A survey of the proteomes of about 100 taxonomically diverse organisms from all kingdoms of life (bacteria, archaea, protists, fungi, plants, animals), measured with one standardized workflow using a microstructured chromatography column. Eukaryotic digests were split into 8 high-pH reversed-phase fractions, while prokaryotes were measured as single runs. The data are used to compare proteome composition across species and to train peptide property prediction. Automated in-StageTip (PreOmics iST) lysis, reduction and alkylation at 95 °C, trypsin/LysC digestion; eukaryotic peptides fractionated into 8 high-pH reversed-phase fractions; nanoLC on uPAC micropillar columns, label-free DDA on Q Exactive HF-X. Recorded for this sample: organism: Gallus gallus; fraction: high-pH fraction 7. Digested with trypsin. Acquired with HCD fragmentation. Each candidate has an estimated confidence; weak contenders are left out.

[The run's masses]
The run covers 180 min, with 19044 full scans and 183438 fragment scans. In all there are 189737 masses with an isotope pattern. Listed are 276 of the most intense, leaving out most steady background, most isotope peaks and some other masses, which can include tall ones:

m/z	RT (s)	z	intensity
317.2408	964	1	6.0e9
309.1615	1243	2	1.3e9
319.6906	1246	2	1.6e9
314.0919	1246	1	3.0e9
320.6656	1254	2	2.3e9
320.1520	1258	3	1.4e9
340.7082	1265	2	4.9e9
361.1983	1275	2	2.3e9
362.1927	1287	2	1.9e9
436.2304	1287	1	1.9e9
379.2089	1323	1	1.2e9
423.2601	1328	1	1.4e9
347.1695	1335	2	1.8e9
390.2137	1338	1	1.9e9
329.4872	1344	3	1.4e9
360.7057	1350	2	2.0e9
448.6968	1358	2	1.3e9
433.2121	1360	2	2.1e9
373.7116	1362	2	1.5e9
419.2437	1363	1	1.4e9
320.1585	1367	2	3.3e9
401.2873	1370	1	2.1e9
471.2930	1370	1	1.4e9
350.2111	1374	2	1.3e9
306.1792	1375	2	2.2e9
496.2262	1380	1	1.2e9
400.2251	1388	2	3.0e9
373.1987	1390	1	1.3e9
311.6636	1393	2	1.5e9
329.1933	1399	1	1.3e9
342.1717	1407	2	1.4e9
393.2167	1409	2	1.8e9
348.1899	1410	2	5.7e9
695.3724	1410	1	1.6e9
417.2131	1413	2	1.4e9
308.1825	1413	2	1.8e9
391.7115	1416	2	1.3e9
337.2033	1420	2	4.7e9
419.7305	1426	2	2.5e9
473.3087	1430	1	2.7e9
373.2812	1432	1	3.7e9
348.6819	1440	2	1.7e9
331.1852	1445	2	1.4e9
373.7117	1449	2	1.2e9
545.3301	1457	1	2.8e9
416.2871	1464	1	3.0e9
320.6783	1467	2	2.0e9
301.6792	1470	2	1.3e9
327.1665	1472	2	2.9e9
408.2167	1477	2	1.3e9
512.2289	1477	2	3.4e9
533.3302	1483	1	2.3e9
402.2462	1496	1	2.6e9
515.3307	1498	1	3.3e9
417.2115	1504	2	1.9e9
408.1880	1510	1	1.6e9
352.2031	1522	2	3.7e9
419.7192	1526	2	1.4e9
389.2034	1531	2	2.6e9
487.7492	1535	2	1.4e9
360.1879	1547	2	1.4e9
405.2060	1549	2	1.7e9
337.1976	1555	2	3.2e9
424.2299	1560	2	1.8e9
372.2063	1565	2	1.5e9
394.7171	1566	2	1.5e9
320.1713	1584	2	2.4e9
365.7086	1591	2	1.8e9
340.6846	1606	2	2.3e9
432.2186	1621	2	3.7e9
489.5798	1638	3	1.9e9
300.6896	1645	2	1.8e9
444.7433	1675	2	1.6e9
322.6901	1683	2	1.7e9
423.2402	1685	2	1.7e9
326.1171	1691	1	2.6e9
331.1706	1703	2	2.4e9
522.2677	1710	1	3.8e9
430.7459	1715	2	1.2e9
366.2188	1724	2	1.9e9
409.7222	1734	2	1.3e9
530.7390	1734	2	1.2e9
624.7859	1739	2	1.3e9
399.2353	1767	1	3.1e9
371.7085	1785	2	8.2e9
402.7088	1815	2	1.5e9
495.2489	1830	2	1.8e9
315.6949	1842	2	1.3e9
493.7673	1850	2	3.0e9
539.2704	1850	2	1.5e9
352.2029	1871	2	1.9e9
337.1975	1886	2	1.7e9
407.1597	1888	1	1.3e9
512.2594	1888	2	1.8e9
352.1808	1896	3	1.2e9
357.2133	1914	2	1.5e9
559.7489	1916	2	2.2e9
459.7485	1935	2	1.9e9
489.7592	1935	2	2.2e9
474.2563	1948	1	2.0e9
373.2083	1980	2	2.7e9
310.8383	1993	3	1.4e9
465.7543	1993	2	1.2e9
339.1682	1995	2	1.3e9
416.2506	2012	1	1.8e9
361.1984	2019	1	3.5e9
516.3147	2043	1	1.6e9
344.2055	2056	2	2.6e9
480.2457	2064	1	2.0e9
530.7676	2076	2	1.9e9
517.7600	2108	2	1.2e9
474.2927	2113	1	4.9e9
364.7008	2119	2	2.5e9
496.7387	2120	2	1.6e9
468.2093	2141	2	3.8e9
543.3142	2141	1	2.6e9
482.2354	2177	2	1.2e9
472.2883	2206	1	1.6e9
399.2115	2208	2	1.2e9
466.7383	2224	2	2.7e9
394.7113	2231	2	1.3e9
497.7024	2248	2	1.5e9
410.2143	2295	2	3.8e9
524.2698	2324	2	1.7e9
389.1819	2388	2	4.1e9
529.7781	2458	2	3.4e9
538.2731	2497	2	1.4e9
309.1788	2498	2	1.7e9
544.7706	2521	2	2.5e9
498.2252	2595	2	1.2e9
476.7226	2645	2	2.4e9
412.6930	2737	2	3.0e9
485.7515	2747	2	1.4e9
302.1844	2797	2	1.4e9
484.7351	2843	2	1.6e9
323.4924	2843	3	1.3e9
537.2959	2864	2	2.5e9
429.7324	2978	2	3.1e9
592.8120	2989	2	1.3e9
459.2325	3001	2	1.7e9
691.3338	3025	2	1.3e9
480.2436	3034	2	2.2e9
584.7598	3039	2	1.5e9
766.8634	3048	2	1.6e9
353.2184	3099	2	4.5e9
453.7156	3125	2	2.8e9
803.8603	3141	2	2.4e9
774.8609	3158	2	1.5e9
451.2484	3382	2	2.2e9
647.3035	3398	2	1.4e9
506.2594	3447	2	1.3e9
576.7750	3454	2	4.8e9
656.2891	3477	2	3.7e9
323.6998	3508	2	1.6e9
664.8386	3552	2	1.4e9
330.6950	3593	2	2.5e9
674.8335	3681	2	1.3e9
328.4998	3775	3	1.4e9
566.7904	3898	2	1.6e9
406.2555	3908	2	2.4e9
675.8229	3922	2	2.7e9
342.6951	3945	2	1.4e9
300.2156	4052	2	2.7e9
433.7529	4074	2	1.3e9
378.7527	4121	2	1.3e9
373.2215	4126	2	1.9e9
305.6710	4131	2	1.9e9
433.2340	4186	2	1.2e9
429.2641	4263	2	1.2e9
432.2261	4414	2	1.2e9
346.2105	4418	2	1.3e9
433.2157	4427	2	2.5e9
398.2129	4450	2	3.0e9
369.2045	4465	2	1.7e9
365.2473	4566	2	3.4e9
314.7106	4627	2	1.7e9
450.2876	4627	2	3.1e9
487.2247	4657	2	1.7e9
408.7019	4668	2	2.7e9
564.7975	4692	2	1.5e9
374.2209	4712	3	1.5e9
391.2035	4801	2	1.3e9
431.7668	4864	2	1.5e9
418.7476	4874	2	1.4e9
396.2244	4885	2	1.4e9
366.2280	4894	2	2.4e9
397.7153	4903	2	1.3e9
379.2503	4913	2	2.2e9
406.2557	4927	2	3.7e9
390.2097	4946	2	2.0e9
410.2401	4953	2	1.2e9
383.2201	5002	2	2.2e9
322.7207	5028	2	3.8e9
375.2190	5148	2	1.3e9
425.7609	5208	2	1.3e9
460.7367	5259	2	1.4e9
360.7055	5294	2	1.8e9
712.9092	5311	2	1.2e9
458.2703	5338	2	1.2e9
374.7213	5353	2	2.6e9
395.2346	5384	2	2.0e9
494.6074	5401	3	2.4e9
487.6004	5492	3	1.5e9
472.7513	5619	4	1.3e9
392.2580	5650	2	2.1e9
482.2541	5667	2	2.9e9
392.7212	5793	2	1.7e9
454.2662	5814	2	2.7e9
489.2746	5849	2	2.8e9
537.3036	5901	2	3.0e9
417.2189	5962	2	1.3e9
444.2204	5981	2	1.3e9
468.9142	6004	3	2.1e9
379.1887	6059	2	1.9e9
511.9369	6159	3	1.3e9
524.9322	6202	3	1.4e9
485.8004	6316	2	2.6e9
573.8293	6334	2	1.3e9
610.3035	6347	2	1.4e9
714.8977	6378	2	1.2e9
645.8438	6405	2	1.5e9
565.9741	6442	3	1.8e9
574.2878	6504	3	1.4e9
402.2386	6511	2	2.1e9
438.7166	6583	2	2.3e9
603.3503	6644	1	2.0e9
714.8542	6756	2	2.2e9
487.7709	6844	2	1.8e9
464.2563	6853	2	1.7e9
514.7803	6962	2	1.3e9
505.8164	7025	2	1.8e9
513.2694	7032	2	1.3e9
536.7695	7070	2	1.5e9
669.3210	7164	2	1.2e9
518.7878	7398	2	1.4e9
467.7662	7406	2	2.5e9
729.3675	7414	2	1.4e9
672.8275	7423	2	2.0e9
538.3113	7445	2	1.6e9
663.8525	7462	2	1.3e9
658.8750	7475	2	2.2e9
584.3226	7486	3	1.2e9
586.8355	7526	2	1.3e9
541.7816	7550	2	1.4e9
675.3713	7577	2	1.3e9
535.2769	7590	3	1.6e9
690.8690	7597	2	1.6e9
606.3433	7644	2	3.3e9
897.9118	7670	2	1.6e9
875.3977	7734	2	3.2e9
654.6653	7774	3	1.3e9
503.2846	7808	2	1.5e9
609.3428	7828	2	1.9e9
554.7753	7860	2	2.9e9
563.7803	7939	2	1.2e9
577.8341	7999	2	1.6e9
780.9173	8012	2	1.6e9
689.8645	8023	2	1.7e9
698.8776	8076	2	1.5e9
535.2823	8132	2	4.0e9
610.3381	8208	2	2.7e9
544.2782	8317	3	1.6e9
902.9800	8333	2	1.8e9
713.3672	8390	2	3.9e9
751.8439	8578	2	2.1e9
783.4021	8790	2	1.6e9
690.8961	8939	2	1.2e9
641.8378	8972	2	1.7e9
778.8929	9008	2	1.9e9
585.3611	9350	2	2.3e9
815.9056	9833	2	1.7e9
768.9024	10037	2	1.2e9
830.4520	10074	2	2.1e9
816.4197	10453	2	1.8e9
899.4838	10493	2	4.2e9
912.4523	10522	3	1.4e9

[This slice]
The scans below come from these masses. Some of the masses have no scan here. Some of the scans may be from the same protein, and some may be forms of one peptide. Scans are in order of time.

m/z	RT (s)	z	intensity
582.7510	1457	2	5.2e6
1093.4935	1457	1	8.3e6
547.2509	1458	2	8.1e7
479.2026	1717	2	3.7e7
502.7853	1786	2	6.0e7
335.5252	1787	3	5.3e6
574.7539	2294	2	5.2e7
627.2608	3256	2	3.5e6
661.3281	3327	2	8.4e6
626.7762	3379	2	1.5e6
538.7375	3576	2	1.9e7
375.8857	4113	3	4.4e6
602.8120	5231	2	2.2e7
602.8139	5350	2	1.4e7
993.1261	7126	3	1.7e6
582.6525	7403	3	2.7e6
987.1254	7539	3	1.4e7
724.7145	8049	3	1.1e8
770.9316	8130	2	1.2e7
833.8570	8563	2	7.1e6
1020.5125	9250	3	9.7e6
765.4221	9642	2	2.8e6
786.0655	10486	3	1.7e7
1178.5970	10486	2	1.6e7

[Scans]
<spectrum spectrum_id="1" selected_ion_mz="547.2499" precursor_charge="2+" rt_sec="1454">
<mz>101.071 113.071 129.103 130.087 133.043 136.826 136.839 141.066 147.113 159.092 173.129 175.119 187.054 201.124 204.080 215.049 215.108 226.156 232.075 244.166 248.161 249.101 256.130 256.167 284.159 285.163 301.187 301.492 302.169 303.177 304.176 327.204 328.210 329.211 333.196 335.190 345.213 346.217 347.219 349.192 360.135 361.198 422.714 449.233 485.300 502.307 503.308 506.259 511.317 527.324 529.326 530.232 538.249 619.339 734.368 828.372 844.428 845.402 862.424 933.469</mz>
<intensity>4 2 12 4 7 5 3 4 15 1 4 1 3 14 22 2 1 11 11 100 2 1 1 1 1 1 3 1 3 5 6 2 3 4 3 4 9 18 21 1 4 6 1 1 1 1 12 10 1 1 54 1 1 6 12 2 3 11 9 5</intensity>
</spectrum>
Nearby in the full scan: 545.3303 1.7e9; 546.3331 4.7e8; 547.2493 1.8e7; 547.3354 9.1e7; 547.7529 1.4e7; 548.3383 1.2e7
Interpretation: C[Carbamidomethyl]AQDLGNSTK 0.99
Protein: Talin-1 (TLN1, P54939)
Assigned peaks: 147.113 is y1+, 248.161 is y2+, 335.190 is y3+, 449.233 is y4+, 506.259 is y5+, 619.339 is y6+, 734.368 is y7+, 862.424 is y8+, 933.469 is y9+, 232.075 is b2+, 360.135 is b3+, 129.103 is y1-H2O+, 130.087 is y1-NH3+, 844.428 is y8-H2O+, 845.402 is y8-NH3+, 422.714 is y8-H2O++, 133.043 is a1+, 204.080 is a2+, 538.249 is parent-H2O++, 101.071 is immonium Q

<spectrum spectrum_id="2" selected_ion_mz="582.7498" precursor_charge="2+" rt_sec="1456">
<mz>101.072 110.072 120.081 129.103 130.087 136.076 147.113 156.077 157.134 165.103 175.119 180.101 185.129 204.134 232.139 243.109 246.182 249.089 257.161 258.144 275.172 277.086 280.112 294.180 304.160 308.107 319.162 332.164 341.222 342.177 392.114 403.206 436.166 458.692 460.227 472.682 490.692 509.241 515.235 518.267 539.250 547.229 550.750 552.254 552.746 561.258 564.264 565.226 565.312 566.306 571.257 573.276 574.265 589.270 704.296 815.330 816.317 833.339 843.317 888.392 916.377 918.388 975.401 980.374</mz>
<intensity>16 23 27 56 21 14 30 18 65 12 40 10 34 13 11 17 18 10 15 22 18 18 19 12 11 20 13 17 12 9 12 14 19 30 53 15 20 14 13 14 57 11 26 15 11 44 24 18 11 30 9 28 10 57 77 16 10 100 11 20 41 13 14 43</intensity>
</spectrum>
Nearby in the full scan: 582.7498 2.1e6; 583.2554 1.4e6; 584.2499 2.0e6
Interpretation: ALM[Oxidation]EDEGGNGR 0.99
Protein: Talin-1 (TLN1, P54939)
Assigned peaks: 175.119 is y1+, 232.139 is y2+, 403.206 is y4+, 460.227 is y5+, 589.270 is y6+, 704.296 is y7+, 833.339 is y8+, 980.374 is y9+, 490.692 is y9++, 547.229 is y10++, 185.129 is b2+, 332.164 is b3+, 571.257 is y6-H2O+, 815.330 is y8-H2O+, 816.317 is y8-NH3+, 916.377 is y9-CH4SO+, 458.692 is y9-CH4SO++, 515.235 is y10-CH4SO++, 157.134 is a2+, 550.750 is parent-CH4SO++, 392.114 is int M[Oxidation]ED

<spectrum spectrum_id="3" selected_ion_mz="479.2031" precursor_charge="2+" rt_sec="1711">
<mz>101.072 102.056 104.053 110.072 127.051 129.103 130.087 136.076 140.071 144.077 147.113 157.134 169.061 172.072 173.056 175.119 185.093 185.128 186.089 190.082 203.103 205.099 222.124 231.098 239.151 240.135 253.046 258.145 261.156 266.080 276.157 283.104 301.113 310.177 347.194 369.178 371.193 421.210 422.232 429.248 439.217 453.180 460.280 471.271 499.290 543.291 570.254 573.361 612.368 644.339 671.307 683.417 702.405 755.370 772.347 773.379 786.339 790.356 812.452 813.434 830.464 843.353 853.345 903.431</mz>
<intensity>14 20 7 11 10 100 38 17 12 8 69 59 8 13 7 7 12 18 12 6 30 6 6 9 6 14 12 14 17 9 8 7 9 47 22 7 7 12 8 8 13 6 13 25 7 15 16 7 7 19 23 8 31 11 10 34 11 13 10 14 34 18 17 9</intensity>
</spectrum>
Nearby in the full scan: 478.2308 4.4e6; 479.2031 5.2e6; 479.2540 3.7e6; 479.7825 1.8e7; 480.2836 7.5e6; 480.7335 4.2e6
Interpretation: NGDTMEYK 0.99
Protein: Talin-1 (TLN1, P54939)
Assigned peaks: 147.113 is y1+, 310.177 is y2+, 439.217 is y3+, 570.254 is y4+, 671.307 is y5+, 786.339 is y6+, 843.353 is y7+, 172.072 is b2+, 129.103 is y1-H2O+, 130.087 is y1-NH3+, 421.210 is y3-H2O+, 144.077 is a2+, 102.056 is immonium E, 104.053 is immonium M, 136.076 is immonium Y

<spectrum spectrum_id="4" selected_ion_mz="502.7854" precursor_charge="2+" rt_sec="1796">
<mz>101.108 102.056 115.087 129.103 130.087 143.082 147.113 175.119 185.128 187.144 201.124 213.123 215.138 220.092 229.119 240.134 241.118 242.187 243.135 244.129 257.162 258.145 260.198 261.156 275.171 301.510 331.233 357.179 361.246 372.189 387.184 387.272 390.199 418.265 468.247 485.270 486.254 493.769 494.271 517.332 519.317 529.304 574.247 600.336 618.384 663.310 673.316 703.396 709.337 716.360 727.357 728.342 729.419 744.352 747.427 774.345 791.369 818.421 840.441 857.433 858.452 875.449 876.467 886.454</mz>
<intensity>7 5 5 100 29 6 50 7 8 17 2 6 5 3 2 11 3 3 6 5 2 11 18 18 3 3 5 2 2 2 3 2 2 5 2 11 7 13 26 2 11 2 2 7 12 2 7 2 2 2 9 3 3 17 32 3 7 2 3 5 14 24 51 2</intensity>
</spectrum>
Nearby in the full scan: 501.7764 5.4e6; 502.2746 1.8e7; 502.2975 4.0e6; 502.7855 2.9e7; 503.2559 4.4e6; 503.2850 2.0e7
Interpretation: KEEVTGTLK 0.99
Protein: Talin-1 (TLN1, P54939)
Assigned peaks: 147.113 is y1+, 260.198 is y2+, 361.246 is y3+, 418.265 is y4+, 519.317 is y5+, 618.384 is y6+, 747.427 is y7+, 876.467 is y8+, 258.145 is b2+, 387.184 is b3+, 486.254 is b4+, 858.452 is b8+, 129.103 is y1-H2O+, 130.087 is y1-NH3+, 242.187 is y2-H2O+, 201.124 is y4-NH3++, 729.419 is y7-H2O+, 240.134 is b2-H2O+, 241.118 is b2-NH3+, 468.247 is b4-H2O+, 727.357 is b7-H2O+, 728.342 is b7-NH3+, 840.441 is b8-H2O+, 101.108 is a1+, 494.271 is parent-NH3++, 187.144 is int TL-CO, 215.138 is int TL, 229.119 is int EV, 102.056 is immonium E
Likely co-fragmented peptide: KGDADSVAIK/2 at m/z 502.28, with 331.233 is y3+, 372.189 is b4+, 517.332 is y5+, 574.247 is b6+, 673.316 is b7+, 703.396 is y7+, 744.352 is b8+, 857.433 is b9+, 875.449 is y9+

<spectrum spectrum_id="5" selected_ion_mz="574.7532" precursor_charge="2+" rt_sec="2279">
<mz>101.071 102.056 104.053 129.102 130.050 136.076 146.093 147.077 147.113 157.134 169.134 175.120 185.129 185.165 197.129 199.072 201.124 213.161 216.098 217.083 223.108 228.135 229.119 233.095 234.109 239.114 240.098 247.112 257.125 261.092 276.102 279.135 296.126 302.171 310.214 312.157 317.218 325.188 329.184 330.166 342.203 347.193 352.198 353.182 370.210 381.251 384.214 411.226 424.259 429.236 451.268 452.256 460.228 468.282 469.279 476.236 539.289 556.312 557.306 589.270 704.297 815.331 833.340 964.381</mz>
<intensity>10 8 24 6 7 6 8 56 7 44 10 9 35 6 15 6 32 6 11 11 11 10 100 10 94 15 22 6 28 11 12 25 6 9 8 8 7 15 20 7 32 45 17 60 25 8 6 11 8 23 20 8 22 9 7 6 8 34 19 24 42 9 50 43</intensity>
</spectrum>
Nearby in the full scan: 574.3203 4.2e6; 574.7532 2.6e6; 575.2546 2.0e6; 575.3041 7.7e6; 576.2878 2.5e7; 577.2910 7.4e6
Compared with scan 2, the neutral mass is about 15.99 Da lighter. Recurring here: that scan's b2+, y1+, y5+, y6+, y7+ and y8+. Moved by the same mass: scan 2's y9+ to 964.381.
Interpretation: ALMEDEGGNGR 0.99
Protein: Talin-1 (TLN1, P54939)
Assigned peaks: 175.120 is y1+, 460.228 is y5+, 589.270 is y6+, 704.297 is y7+, 833.340 is y8+, 964.381 is y9+, 185.129 is b2+, 815.331 is y8-H2O+, 157.134 is a2+, 102.056 is immonium E, 104.053 is immonium M

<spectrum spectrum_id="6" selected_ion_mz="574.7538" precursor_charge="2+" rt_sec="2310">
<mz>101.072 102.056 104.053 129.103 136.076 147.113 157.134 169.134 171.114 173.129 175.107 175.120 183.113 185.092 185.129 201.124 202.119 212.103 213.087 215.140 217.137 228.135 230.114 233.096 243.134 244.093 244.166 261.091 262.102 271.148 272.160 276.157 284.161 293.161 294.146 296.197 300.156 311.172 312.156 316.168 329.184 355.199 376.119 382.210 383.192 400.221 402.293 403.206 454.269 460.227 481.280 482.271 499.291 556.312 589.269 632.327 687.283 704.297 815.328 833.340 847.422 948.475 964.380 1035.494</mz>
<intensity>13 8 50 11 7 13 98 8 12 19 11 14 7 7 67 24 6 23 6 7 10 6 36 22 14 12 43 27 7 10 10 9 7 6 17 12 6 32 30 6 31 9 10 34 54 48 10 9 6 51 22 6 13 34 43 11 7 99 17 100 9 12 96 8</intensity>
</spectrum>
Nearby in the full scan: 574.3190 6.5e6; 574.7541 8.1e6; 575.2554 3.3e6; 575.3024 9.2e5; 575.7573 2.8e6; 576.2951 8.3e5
Same precursor as scan 5. Recurring here: scan 5's b2+, y1+, y5+, y6+, y7+, y8+ and y9+.
Interpretation: ALMEDEGGNGR 0.99
Protein: Talin-1 (TLN1, P54939)
Assigned peaks: 175.120 is y1+, 403.206 is y4+, 460.227 is y5+, 589.269 is y6+, 704.297 is y7+, 833.340 is y8+, 964.380 is y9+, 185.129 is b2+, 316.168 is b3+, 815.328 is y8-H2O+, 157.134 is a2+, 233.096 is int ME-CO, 244.093 is int EGG, 261.091 is int ME, 376.119 is int MED, 102.056 is immonium E, 104.053 is immonium M

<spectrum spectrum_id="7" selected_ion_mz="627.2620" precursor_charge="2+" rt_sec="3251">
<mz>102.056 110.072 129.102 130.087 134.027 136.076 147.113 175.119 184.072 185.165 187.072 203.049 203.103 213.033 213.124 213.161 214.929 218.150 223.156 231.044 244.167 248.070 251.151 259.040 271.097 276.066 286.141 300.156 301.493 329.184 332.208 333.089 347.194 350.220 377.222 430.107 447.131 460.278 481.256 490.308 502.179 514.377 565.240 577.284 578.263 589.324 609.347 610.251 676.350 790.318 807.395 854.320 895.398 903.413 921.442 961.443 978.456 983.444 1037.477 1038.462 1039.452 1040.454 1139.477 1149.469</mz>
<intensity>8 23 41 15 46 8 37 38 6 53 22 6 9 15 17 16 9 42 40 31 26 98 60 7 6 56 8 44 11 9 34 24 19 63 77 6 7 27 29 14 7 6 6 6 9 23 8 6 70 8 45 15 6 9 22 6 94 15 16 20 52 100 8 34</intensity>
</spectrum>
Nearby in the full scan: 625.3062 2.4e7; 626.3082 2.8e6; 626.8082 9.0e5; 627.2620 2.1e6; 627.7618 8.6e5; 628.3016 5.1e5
Interpretation: N[Deamidated]C[Carbamidomethyl]GNMSEIEAK 0.99
Protein: Talin-1 (TLN1, P54939)
Assigned peaks: 147.113 is y1+, 218.150 is y2+, 347.194 is y3+, 460.278 is y4+, 589.324 is y5+, 676.350 is y6+, 807.395 is y7+, 921.442 is y8+, 978.456 is y9+, 276.066 is b2+, 333.089 is b3+, 447.131 is b4+, 129.102 is y1-H2O+, 130.087 is y1-NH3+, 329.184 is y3-H2O+, 903.413 is y8-H2O+, 961.443 is y9-NH3+, 259.040 is b2-NH3+, 430.107 is b4-NH3+, 248.070 is a2+, 102.056 is immonium E

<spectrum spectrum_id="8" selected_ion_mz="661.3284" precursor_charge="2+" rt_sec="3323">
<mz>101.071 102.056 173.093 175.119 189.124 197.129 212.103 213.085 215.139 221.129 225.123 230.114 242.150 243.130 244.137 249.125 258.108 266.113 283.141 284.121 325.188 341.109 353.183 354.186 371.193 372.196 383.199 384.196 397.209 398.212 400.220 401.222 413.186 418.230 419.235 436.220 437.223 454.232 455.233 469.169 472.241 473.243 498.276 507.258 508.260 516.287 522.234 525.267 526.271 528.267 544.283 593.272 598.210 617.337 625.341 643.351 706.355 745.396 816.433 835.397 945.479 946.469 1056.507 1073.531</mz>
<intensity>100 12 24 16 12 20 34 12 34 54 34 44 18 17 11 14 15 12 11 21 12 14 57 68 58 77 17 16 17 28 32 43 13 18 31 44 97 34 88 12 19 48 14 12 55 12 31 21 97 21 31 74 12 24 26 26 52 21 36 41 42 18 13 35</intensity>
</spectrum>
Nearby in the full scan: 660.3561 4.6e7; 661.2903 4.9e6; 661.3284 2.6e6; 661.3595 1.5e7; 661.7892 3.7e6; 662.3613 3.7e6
Interpretation: TFQEAQSQLNR 0.99
Protein: Talin-1 (TLN1, P54939)
Assigned peaks: 175.119 is y1+, 617.337 is y5+, 745.396 is y6+, 816.433 is y7+, 945.479 is y8+, 473.243 is y8++, 1073.531 is y9+, 249.125 is b2+, 1056.507 is y9-NH3+, 528.267 is y9-H2O++, 221.129 is a2+, 101.071 is immonium Q, 102.056 is immonium E
Likely co-fragmented peptide: EDNQEIASMER/2 at m/z 661.29, with 522.234 is y4+, 593.272 is y5+, 706.355 is y6+, 835.397 is y7+

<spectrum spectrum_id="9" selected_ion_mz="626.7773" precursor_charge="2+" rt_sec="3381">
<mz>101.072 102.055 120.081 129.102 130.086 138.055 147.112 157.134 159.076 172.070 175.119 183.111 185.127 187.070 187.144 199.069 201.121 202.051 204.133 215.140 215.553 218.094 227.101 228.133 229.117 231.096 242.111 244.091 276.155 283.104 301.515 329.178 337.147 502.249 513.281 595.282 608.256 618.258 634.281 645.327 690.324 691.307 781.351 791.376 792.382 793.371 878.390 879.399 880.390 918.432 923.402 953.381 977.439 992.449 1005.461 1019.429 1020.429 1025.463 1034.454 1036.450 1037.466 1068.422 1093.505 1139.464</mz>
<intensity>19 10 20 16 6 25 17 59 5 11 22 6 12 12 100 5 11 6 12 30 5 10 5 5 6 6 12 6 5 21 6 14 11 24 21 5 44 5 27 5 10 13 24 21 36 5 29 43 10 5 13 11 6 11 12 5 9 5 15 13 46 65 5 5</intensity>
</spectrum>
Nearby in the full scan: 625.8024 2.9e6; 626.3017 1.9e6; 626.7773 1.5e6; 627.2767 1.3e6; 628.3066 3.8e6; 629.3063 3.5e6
Interpretation: ALDGDFSEENR 0.99
Protein: a variant or close relative of Talin-1 (TLN1, P54939)
Assigned peaks: 175.119 is y1+, 634.281 is y5+, 781.351 is y6+, 953.381 is y8+, 1068.422 is y9+, 185.127 is b2+, 157.134 is a2+, 618.258 is parent-NH3++, 102.055 is immonium E, 120.081 is immonium F

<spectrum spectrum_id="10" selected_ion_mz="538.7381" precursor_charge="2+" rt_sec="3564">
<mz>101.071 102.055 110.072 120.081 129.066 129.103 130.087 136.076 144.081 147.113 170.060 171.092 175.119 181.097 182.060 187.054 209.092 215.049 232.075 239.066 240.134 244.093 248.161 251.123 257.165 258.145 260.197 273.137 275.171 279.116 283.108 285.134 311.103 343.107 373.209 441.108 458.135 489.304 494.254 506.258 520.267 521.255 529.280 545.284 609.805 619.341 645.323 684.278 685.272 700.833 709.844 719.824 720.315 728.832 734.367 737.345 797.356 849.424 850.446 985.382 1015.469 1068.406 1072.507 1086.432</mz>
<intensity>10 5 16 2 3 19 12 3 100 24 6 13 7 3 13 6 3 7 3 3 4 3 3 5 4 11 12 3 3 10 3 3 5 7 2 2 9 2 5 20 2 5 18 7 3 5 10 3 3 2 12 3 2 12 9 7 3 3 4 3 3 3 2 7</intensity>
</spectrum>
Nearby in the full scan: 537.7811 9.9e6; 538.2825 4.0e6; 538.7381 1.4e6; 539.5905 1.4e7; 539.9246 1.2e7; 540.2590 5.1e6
Relative to scan 1, the neutral mass is about 17.02 Da lighter. The peaks in common include that scan's b2+, y1+, y2+, y5+, y6+ and y7+. Shifted by that mass: that scan's b3+ to 343.107.
Interpretation: C[Carbamidomethyl]AQ[Ammonia-loss]DLGNSTK 0.75
Protein: Talin-1 (TLN1, P54939), if the peptide is right
Assigned peaks: 147.113 is y1+, 248.161 is y2+, 506.258 is y5+, 619.341 is y6+, 734.367 is y7+, 232.075 is b2+, 343.107 is b3+, 458.135 is b4+, 129.103 is y1-H2O+, 130.087 is y1-NH3+, 441.108 is b4-NH3+

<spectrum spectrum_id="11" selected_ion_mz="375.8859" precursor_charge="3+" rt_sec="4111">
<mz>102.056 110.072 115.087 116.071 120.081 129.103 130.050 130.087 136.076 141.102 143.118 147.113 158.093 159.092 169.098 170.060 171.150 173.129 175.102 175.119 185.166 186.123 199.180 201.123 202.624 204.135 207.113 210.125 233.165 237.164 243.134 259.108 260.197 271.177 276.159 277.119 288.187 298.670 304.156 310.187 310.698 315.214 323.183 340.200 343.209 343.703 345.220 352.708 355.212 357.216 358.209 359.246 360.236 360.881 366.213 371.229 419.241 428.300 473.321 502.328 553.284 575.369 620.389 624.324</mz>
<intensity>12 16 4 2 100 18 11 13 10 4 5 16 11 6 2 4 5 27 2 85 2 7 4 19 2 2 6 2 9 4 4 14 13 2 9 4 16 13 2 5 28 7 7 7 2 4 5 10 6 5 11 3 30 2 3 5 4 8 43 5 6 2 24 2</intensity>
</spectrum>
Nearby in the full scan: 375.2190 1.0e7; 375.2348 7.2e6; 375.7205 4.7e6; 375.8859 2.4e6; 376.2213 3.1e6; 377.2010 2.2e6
Interpretation: HK[Carbamidomethyl]PGFLELK 0.45; alternatively H[Carbamidomethyl]KPGFLELK 0.15
Localization is not certain.
Protein: Talin-1 (TLN1, P54939), if the peptide is right
Assigned peaks (top candidate): 147.113 is y1+, 260.197 is y2+, 502.328 is y4+, 323.183 is b2+, 624.324 is b5+, 129.103 is y1-H2O+, 130.087 is y1-NH3+, 371.229 is y3-H2O+, 304.156 is b5-NH3++, 340.200 is int K[Carbamidomethyl]PG, 102.056 is immonium E, 110.072 is immonium H, 120.081 is immonium F

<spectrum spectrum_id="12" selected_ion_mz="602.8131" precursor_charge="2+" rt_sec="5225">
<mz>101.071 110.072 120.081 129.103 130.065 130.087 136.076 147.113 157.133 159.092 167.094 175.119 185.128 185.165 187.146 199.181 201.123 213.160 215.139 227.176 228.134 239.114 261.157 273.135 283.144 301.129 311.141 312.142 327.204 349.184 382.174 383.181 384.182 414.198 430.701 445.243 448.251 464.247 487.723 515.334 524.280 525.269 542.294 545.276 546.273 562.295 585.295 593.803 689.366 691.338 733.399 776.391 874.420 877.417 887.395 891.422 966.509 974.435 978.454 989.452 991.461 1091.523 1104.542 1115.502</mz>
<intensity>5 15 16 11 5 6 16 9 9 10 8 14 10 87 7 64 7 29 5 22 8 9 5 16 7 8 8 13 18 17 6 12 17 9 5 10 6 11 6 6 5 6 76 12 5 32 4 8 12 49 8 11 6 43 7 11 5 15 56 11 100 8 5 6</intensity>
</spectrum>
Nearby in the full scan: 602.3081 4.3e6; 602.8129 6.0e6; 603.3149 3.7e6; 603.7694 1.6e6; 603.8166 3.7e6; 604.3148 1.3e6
Interpretation: LLSDSFPPSNK 0.99
Protein: Talin-1 (TLN1, P54939)
Assigned peaks: 147.113 is y1+, 261.157 is y2+, 445.243 is y4+, 542.294 is y5+, 689.366 is y6+, 776.391 is y7+, 891.422 is y8+, 978.454 is y9+, 546.273 is y10++, 227.176 is b2+, 129.103 is y1-H2O+, 130.087 is y1-NH3+, 524.280 is y5-H2O+, 525.269 is y5-NH3+, 199.181 is a2+, 120.081 is immonium F

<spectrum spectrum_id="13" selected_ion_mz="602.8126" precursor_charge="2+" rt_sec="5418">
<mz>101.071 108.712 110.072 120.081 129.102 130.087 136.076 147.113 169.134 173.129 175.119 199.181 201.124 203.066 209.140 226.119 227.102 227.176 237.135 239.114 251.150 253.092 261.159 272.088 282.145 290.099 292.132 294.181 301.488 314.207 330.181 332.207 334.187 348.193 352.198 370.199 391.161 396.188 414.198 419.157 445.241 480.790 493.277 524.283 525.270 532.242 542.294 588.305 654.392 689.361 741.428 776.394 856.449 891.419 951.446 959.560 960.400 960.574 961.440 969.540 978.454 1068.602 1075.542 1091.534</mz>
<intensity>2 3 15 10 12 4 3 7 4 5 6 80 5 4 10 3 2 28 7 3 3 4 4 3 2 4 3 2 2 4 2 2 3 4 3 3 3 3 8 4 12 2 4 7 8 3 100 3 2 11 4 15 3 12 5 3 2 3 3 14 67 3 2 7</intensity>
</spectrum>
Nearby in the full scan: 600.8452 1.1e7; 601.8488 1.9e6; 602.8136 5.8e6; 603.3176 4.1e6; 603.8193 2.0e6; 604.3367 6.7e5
Same precursor as scan 12, but 3 min later. Recurring here: that scan's y1+, y2+, y4+, y5+, y6+, y7+, y8+ and y9+.
Interpretation: LLSDSFPPSNK 0.99
Protein: Talin-1 (TLN1, P54939)
Assigned peaks: 147.113 is y1+, 261.159 is y2+, 445.241 is y4+, 542.294 is y5+, 689.361 is y6+, 776.394 is y7+, 891.419 is y8+, 978.454 is y9+, 1091.534 is y10+, 227.176 is b2+, 314.207 is b3+, 129.102 is y1-H2O+, 130.087 is y1-NH3+, 330.181 is y3-H2O+, 524.283 is y5-H2O+, 525.270 is y5-NH3+, 199.181 is a2+, 173.129 is int LS-CO, 201.124 is int LS, 203.066 is int SD, 272.088 is int SDS-H2O, 282.145 is int PPS, 290.099 is int SDS, 396.188 is int PPSN, 120.081 is immonium F

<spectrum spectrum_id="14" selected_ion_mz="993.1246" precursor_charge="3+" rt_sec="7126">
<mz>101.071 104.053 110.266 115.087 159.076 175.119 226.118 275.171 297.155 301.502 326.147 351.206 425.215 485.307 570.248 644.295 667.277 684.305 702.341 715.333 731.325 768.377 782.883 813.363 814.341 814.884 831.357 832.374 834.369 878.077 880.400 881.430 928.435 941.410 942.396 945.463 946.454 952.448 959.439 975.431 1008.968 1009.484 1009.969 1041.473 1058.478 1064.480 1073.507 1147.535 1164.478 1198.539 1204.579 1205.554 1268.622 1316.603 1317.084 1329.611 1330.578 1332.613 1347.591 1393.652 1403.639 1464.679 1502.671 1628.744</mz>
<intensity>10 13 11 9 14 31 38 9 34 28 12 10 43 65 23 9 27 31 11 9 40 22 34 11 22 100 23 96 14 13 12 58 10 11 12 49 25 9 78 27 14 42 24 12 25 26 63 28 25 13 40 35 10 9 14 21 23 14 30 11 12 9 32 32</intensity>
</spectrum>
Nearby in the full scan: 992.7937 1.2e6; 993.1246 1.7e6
Interpretation: TGAGGPENFQVGTMPQAQMQITSGQM[Oxidation]HR via the M+2 peak 0.99
Protein: Talin-1 (TLN1, P54939)
Assigned peaks: 175.119 is y1+, 644.295 is y5+, 731.325 is y6+, 832.374 is y7+, 945.463 is y8+, 1073.507 is y9+, 1204.579 is y10+, 1332.613 is y11+, 1403.639 is y12+, 702.341 is y12++, 1628.744 is y14+, 814.884 is y14++, 880.400 is y15++, 1008.968 is y18++, 1316.603 is y23++, 159.076 is b2+, 570.248 is b7+, 684.305 is b8+, 831.357 is b9+, 959.439 is b10+, 1058.478 is b11+, 1347.591 is b14+, 768.377 is y7-CH4SO+, 928.435 is y8-NH3+, 1268.622 is y11-CH4SO+, 782.883 is y14-CH4SO++, 1064.480 is y19-NH3++, 326.147 is b5-H2O+, 667.277 is b8-NH3+, 813.363 is b9-H2O+, 814.341 is b9-NH3+, 941.410 is b10-H2O+, 942.396 is b10-NH3+, 1041.473 is b11-NH3+, 1198.539 is b13-H2O+, 1329.611 is b14-H2O+, 1330.578 is b14-NH3+, 226.118 is int PQ, 297.155 is int PQA, 425.215 is int PQAQ, 101.071 is immonium Q, 104.053 is immonium M

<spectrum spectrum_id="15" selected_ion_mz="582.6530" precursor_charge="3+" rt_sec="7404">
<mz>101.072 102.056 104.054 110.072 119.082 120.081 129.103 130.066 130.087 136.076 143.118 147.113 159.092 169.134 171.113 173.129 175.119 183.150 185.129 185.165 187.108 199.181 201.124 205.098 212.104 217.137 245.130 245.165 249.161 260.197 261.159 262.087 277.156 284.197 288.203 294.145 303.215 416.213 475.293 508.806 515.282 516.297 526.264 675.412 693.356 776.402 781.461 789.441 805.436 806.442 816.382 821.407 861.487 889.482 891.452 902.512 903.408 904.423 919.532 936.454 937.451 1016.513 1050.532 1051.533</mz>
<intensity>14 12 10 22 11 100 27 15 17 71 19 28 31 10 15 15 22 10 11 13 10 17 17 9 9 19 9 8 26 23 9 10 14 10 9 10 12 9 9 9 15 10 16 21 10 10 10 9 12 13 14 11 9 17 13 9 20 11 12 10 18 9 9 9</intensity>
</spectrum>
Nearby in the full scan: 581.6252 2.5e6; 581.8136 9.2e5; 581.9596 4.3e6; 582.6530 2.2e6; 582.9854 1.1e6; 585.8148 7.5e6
Interpretation: TK[Carbamidomethyl]EVIQEWSLTNIK 0.50; alternatively [Carbamidomethyl]-TKEVIQEWSLTNIK 0.20; alternatively TKE[Carbamidomethyl]VIQEWSLTNIK 0.05
Localization is not certain.
Protein: Talin-1 (TLN1, P54939), if the peptide is right
Assigned peaks (top candidate): 147.113 is y1+, 260.197 is y2+, 475.293 is y4+, 675.412 is y6+, 861.487 is y7+, 416.213 is b3+, 515.282 is b4+, 129.103 is y1-H2O+, 130.087 is y1-NH3+, 101.072 is immonium Q, 102.056 is immonium E, 159.092 is immonium W

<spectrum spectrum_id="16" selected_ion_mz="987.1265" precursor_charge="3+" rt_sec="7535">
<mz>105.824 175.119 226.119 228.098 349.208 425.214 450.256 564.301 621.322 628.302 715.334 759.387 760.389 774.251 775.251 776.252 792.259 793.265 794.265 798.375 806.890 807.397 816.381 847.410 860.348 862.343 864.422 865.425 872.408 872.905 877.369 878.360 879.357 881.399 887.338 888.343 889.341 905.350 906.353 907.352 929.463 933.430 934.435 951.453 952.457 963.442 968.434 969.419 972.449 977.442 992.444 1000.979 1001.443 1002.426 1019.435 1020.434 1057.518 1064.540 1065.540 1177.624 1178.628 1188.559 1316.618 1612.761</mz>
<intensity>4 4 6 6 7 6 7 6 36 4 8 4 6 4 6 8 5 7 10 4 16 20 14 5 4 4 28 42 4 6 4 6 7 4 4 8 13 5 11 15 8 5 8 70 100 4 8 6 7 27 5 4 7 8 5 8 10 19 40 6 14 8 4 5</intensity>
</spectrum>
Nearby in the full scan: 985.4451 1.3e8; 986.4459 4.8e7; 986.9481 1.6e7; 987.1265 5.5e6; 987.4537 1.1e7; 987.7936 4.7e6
Interpretation: TGAGGPENFQVGTMPQAQMQITSGQMHR 0.90
Protein: Talin-1 (TLN1, P54939)
Assigned peaks: 175.119 is y1+, 628.302 is y5+, 715.334 is y6+, 816.381 is y7+, 929.463 is y8+, 1057.518 is y9+, 1188.559 is y10+, 1316.618 is y11+, 1612.761 is y14+, 806.890 is y14++, 872.408 is y15++, 951.453 is y17++, 1000.979 is y18++, 934.435 is y26+++, 798.375 is y7-H2O+, 425.214 is int PQAQ, 807.397 is y14++ isotope, 872.905 is y15++ isotope

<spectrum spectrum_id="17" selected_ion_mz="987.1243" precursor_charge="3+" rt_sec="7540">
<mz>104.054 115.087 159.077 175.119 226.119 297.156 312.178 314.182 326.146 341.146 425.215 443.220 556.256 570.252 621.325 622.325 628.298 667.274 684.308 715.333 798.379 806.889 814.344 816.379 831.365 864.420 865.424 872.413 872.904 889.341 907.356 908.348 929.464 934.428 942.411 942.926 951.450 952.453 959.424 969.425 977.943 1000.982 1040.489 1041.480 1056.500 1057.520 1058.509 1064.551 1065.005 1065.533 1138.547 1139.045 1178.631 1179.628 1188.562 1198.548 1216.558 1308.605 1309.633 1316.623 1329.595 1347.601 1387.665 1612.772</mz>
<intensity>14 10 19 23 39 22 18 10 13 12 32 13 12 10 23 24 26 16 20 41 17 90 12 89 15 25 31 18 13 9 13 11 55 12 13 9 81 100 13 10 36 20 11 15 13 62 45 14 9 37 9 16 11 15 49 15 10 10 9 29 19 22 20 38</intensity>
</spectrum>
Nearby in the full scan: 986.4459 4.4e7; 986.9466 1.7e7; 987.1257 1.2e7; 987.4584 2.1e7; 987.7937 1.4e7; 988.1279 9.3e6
The same precursor as scan 16 and at about the same time. Shared peaks include scan 16's y9+, y10+, y11+, y14+, y14++, y15++, y17++ and y18++.
Interpretation: TGAGGPENFQVGTMPQAQMQITSGQMHR 0.99
Protein: Talin-1 (TLN1, P54939)
Assigned peaks: 175.119 is y1+, 312.178 is y2+, 443.220 is y3+, 628.298 is y5+, 715.333 is y6+, 816.379 is y7+, 929.464 is y8+, 1057.520 is y9+, 1188.562 is y10+, 1316.623 is y11+, 1387.665 is y12+, 1612.772 is y14+, 806.889 is y14++, 872.413 is y15++, 951.450 is y17++, 1000.982 is y18++, 1065.005 is y19++, 1138.547 is y20++, 1308.605 is y23++, 159.077 is b2+, 570.252 is b7+, 831.365 is b9+, 959.424 is b10+, 1216.558 is b13+, 1347.601 is b14+, 942.926 is y17-NH3++, 1056.500 is y19-NH3++, 326.146 is b5-H2O+, 667.274 is b8-NH3+, 814.344 is b9-NH3+, 1040.489 is b11-H2O+, 1198.548 is b13-H2O+, 1329.595 is b14-H2O+, 226.119 is int PQ, 297.156 is int PQA, 341.146 is int PEN, 425.215 is int PQAQ, 556.256 is int PQAQM, 104.054 is immonium M, 1139.045 is y20++ isotope

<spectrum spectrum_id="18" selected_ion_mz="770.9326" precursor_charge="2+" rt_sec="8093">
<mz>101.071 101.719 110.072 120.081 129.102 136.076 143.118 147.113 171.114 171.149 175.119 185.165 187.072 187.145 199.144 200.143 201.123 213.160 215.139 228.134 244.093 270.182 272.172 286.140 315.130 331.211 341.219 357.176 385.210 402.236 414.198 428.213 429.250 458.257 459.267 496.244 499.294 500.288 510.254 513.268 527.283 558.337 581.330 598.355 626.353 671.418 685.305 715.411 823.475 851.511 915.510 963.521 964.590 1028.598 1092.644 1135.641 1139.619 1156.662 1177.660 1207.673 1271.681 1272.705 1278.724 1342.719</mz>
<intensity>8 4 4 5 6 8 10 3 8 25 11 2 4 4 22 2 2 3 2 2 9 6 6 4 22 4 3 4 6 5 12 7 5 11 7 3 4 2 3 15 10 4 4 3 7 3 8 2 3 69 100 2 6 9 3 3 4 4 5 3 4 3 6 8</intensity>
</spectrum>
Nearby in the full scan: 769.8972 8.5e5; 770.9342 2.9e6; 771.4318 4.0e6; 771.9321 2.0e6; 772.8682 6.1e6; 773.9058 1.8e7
Interpretation: VVADQIPM[Oxidation]LVQGVR 0.99
Protein: Talin-1 (TLN1, P54939)
Assigned peaks: 175.119 is y1+, 331.211 is y3+, 459.267 is y4+, 558.337 is y5+, 671.418 is y6+, 915.510 is y8+, 458.257 is y8++, 1028.598 is y9+, 1156.662 is y10+, 1271.681 is y11+, 1342.719 is y12+, 199.144 is b2+, 270.182 is b3+, 385.210 is b4+, 513.268 is b5+, 626.353 is b6+, 851.511 is y8-CH4SO+, 1139.619 is y10-NH3+, 1278.724 is y12-CH4SO+, 496.244 is b5-NH3+, 171.149 is a2+, 598.355 is a6+, 143.118 is int VA-CO, 171.114 is int VA, 185.165 is int LV-CO, 187.072 is int AD, 213.160 is int LV, 228.134 is int VQ, 244.093 is int DQ, 286.140 is int VAD, 315.130 is int ADQ, 341.219 is int LVQ, 357.176 is int DQI, 414.198 is int VADQ, 428.213 is int ADQI, 101.071 is immonium Q

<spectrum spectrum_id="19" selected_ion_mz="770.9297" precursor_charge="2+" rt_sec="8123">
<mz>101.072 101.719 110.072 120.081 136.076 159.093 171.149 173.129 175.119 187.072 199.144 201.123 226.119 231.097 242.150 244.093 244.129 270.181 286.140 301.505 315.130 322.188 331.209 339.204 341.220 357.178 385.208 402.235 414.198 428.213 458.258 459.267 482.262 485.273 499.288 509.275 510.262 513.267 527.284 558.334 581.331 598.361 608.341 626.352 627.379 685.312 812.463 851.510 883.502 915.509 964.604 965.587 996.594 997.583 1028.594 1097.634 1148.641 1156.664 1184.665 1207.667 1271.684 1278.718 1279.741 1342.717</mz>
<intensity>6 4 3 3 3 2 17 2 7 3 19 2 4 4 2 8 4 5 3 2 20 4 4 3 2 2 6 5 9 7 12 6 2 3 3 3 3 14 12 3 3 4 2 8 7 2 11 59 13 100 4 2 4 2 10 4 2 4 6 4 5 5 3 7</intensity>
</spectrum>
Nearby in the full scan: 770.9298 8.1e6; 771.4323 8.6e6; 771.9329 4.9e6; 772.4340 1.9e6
Same precursor as scan 18. The peaks in common include scan 18's y3+, y4+, y5+, y8+, y8++, y9+, y11+ and y12+.
Interpretation: VVADQIPM[Oxidation]LVQGVR 0.99
Protein: Talin-1 (TLN1, P54939)
Assigned peaks: 175.119 is y1+, 331.209 is y3+, 459.267 is y4+, 558.334 is y5+, 915.509 is y8+, 458.258 is y8++, 1028.594 is y9+, 1271.684 is y11+, 1342.717 is y12+, 199.144 is b2+, 270.181 is b3+, 385.208 is b4+, 513.267 is b5+, 626.352 is b6+, 851.510 is y8-CH4SO+, 1278.718 is y12-CH4SO+, 608.341 is b6-H2O+, 171.149 is a2+, 485.273 is a5+, 598.361 is a6+, 187.072 is int AD, 242.150 is int QI, 244.093 is int DQ, 286.140 is int VAD, 315.130 is int ADQ, 339.204 is int QIP, 341.220 is int LVQ, 357.178 is int DQI, 414.198 is int VADQ, 428.213 is int ADQI, 101.072 is immonium Q
Likely co-fragmented peptide: AATLSTLAGQPLLER/2 at m/z 770.94, with 244.129 is b3+, 627.379 is y5+, 812.463 is y7+, 883.502 is y8+, 1097.634 is y10+, 1184.665 is y11+

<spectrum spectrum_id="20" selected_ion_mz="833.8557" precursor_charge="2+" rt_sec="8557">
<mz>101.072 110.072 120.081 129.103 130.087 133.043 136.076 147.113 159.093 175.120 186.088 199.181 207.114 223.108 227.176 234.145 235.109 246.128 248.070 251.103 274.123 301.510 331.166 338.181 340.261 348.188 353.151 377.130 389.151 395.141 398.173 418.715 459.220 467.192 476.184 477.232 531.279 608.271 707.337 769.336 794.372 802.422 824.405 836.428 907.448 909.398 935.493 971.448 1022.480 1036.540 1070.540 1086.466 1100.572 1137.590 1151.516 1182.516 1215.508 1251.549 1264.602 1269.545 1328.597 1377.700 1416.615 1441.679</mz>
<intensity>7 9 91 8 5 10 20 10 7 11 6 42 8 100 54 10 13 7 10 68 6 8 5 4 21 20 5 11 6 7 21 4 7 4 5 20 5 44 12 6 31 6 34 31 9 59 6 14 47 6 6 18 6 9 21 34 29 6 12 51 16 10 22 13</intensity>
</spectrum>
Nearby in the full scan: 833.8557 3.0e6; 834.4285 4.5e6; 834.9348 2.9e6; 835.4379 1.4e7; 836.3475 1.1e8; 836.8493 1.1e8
Interpretation: SYFSC[Carbamidomethyl]LDSVMENSK 0.99
Protein: Talin-1 (TLN1, P54939)
Assigned peaks: 147.113 is y1+, 234.145 is y2+, 348.188 is y3+, 477.232 is y4+, 608.271 is y5+, 707.337 is y6+, 794.372 is y7+, 909.398 is y8+, 1022.480 is y9+, 1182.516 is y10+, 1269.545 is y11+, 1416.615 is y12+, 251.103 is b2+, 398.173 is b3+, 129.103 is y1-H2O+, 130.087 is y1-NH3+, 459.220 is y4-H2O+, 467.192 is b4-H2O+, 223.108 is a2+, 207.114 is int FS-CO, 235.109 is int FS, 246.128 is int C[Carbamidomethyl]L-CO, 248.070 is int SC[Carbamidomethyl], 274.123 is int C[Carbamidomethyl]L, 377.130 is int FSC[Carbamidomethyl]-H2O, 389.151 is int C[Carbamidomethyl]LD, 395.141 is int FSC[Carbamidomethyl], 476.184 is int SC[Carbamidomethyl]LD, 120.081 is immonium F, 133.043 is immonium C(cam), 136.076 is immonium Y

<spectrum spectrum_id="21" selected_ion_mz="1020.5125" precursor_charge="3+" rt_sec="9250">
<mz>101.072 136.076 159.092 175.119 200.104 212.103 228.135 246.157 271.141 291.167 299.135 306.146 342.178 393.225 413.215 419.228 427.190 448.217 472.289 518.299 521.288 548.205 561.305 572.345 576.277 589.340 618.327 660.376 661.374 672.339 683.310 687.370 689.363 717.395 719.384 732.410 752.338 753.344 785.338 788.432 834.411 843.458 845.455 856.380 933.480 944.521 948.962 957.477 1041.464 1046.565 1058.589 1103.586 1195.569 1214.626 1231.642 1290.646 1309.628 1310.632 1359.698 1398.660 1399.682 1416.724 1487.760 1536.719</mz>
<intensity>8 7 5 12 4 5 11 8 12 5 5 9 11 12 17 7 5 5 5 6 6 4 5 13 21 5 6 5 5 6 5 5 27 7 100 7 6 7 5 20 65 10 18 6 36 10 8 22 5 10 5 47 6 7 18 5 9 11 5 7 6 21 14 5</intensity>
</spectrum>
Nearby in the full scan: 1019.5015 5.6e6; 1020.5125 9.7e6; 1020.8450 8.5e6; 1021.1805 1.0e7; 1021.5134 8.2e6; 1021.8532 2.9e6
Interpretation: AAQAAYLVGVSDPNSQAGQQGLVDPTQFAR 0.99
Protein: Talin-1 (TLN1, P54939)
Assigned peaks: 175.119 is y1+, 246.157 is y2+, 393.225 is y3+, 521.288 is y4+, 719.384 is y6+, 834.411 is y7+, 933.480 is y8+, 1046.565 is y9+, 1103.586 is y10+, 1231.642 is y11+, 1359.698 is y12+, 1416.724 is y13+, 1487.760 is y14+, 957.477 is y18++, 271.141 is b3+, 342.178 is b4+, 413.215 is b5+, 576.277 is b6+, 689.363 is b7+, 788.432 is b8+, 845.455 is b9+, 944.521 is b10+, 1214.626 is y11-NH3+, 948.962 is y18-NH3++, 672.339 is b7-NH3+, 200.104 is int AQ, 212.103 is int PN, 299.135 is int PNS, 306.146 is int AAY, 419.228 is int AAYL, 448.217 is int TQFA, 101.072 is immonium Q, 136.076 is immonium Y

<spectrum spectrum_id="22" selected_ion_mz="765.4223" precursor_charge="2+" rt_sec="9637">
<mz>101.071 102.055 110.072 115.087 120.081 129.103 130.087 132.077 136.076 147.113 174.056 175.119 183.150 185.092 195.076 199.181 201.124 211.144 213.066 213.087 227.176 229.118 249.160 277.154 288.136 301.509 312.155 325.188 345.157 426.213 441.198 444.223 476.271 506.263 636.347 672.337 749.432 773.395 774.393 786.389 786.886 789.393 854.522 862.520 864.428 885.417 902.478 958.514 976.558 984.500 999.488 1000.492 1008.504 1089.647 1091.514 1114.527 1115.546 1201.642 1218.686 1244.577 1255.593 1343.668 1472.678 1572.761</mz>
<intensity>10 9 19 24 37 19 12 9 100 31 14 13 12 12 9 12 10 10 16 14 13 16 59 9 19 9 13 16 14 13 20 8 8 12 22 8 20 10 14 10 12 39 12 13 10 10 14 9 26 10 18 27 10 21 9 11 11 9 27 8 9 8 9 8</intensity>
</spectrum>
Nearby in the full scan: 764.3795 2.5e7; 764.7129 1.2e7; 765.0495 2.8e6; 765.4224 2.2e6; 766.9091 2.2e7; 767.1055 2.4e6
Interpretation: DPVQ[Deamidated]LNLLYVQAR 0.99
Protein: Talin-1 (TLN1, P54939) (or a close relative)
Assigned peaks: 175.119 is y1+, 636.347 is y5+, 749.432 is y6+, 862.520 is y7+, 976.558 is y8+, 1089.647 is y9+, 1218.686 is y10+, 213.087 is b2+, 312.155 is b3+, 441.198 is b4+, 195.076 is b2-H2O+, 185.092 is a2+, 101.071 is immonium Q, 136.076 is immonium Y

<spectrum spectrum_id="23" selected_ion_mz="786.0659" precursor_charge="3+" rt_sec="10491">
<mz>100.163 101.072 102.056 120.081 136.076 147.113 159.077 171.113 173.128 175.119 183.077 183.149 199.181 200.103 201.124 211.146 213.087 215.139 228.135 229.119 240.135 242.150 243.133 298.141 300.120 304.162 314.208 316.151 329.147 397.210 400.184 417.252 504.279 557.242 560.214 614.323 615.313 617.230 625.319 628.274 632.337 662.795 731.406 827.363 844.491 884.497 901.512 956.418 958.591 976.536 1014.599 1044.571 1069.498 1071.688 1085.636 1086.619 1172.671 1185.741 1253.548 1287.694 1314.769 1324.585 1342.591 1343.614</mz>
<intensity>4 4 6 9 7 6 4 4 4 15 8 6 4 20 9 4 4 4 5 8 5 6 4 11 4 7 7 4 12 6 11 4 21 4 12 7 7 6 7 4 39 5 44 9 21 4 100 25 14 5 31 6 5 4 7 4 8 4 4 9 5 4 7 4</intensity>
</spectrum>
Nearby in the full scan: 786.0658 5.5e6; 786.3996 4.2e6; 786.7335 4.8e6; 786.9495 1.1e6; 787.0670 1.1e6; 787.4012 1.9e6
Interpretation: AQEAC[Carbamidomethyl]GPLEIDSALGLVQSLER 0.99
Protein: Talin-1 (TLN1, P54939)
Assigned peaks: 175.119 is y1+, 304.162 is y2+, 504.279 is y4+, 632.337 is y5+, 731.406 is y6+, 844.491 is y7+, 901.512 is y8+, 1014.599 is y9+, 1085.636 is y10+, 1172.671 is y11+, 1287.694 is y12+, 200.103 is b2+, 329.147 is b3+, 400.184 is b4+, 560.214 is b5+, 617.230 is b6+, 956.418 is b9+, 1069.498 is b10+, 1342.591 is b13+, 614.323 is y5-H2O+, 615.313 is y5-NH3+, 183.077 is b2-NH3+, 1253.548 is b12-H2O+, 1324.585 is b13-H2O+, 159.077 is int SA, 171.113 is int LG, 173.128 is int SL-CO, 183.149 is int PL-CO, 201.124 is int SL, 211.146 is int PL, 215.139 is int LE-CO, 228.135 is int VQ, 229.119 is int ID, 242.150 is int ALG, 243.133 is int LE, 298.141 is int IDS-H2O, 316.151 is int IDS, 397.210 is int GPLE, 101.072 is immonium Q, 102.056 is immonium E

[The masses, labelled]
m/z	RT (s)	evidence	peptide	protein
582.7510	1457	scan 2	ALM[Oxidation]EDEGGNGR	TLN1
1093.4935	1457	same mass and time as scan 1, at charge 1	C[Carbamidomethyl]AQDLGNSTK	TLN1
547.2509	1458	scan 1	C[Carbamidomethyl]AQDLGNSTK	TLN1
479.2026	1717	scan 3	NGDTMEYK	TLN1
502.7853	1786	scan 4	KEEVTGTLK	TLN1
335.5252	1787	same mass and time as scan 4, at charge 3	KEEVTGTLK	TLN1
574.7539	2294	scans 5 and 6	ALMEDEGGNGR	TLN1
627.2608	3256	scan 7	N[Deamidated]C[Carbamidomethyl]GNMSEIEAK	TLN1
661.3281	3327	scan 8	TFQEAQSQLNR	TLN1
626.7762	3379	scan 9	ALDGDFSEENR	a variant or close relative of TLN1
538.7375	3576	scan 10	C[Carbamidomethyl]AQ[Ammonia-loss]DLGNSTK (uncertain)	TLN1, if the peptide is right
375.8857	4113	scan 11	HK[Carbamidomethyl]PGFLELK (only a guess)	TLN1, if the peptide is right
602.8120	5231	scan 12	LLSDSFPPSNK	TLN1
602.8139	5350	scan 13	LLSDSFPPSNK	TLN1
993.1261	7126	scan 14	TGAGGPENFQVGTMPQAQMQITSGQM[Oxidation]HR via the M+2 peak	TLN1
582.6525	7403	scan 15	TK[Carbamidomethyl]EVIQEWSLTNIK (only a guess)	TLN1, if the peptide is right
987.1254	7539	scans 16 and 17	TGAGGPENFQVGTMPQAQMQITSGQMHR	TLN1
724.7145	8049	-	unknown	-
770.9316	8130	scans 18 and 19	VVADQIPM[Oxidation]LVQGVR	TLN1
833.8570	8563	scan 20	SYFSC[Carbamidomethyl]LDSVMENSK	TLN1
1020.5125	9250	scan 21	AAQAAYLVGVSDPNSQAGQQGLVDPTQFAR	TLN1
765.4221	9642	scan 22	DPVQ[Deamidated]LNLLYVQAR	TLN1 (or a close relative)
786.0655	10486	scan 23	AQEAC[Carbamidomethyl]GPLEIDSALGLVQSLER	TLN1
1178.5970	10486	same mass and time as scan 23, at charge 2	AQEAC[Carbamidomethyl]GPLEIDSALGLVQSLER	TLN1

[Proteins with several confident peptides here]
- Scans 1, 2, 3, 4, 5, 6, 7, 8, 9, 12, 13, 14, 16, 17, 18, 19, 20, 21, 22 and 23: 14 peptides of Talin-1 (TLN1, P54939) or of its close relatives. Scans 10, 11 and 15 may belong here too.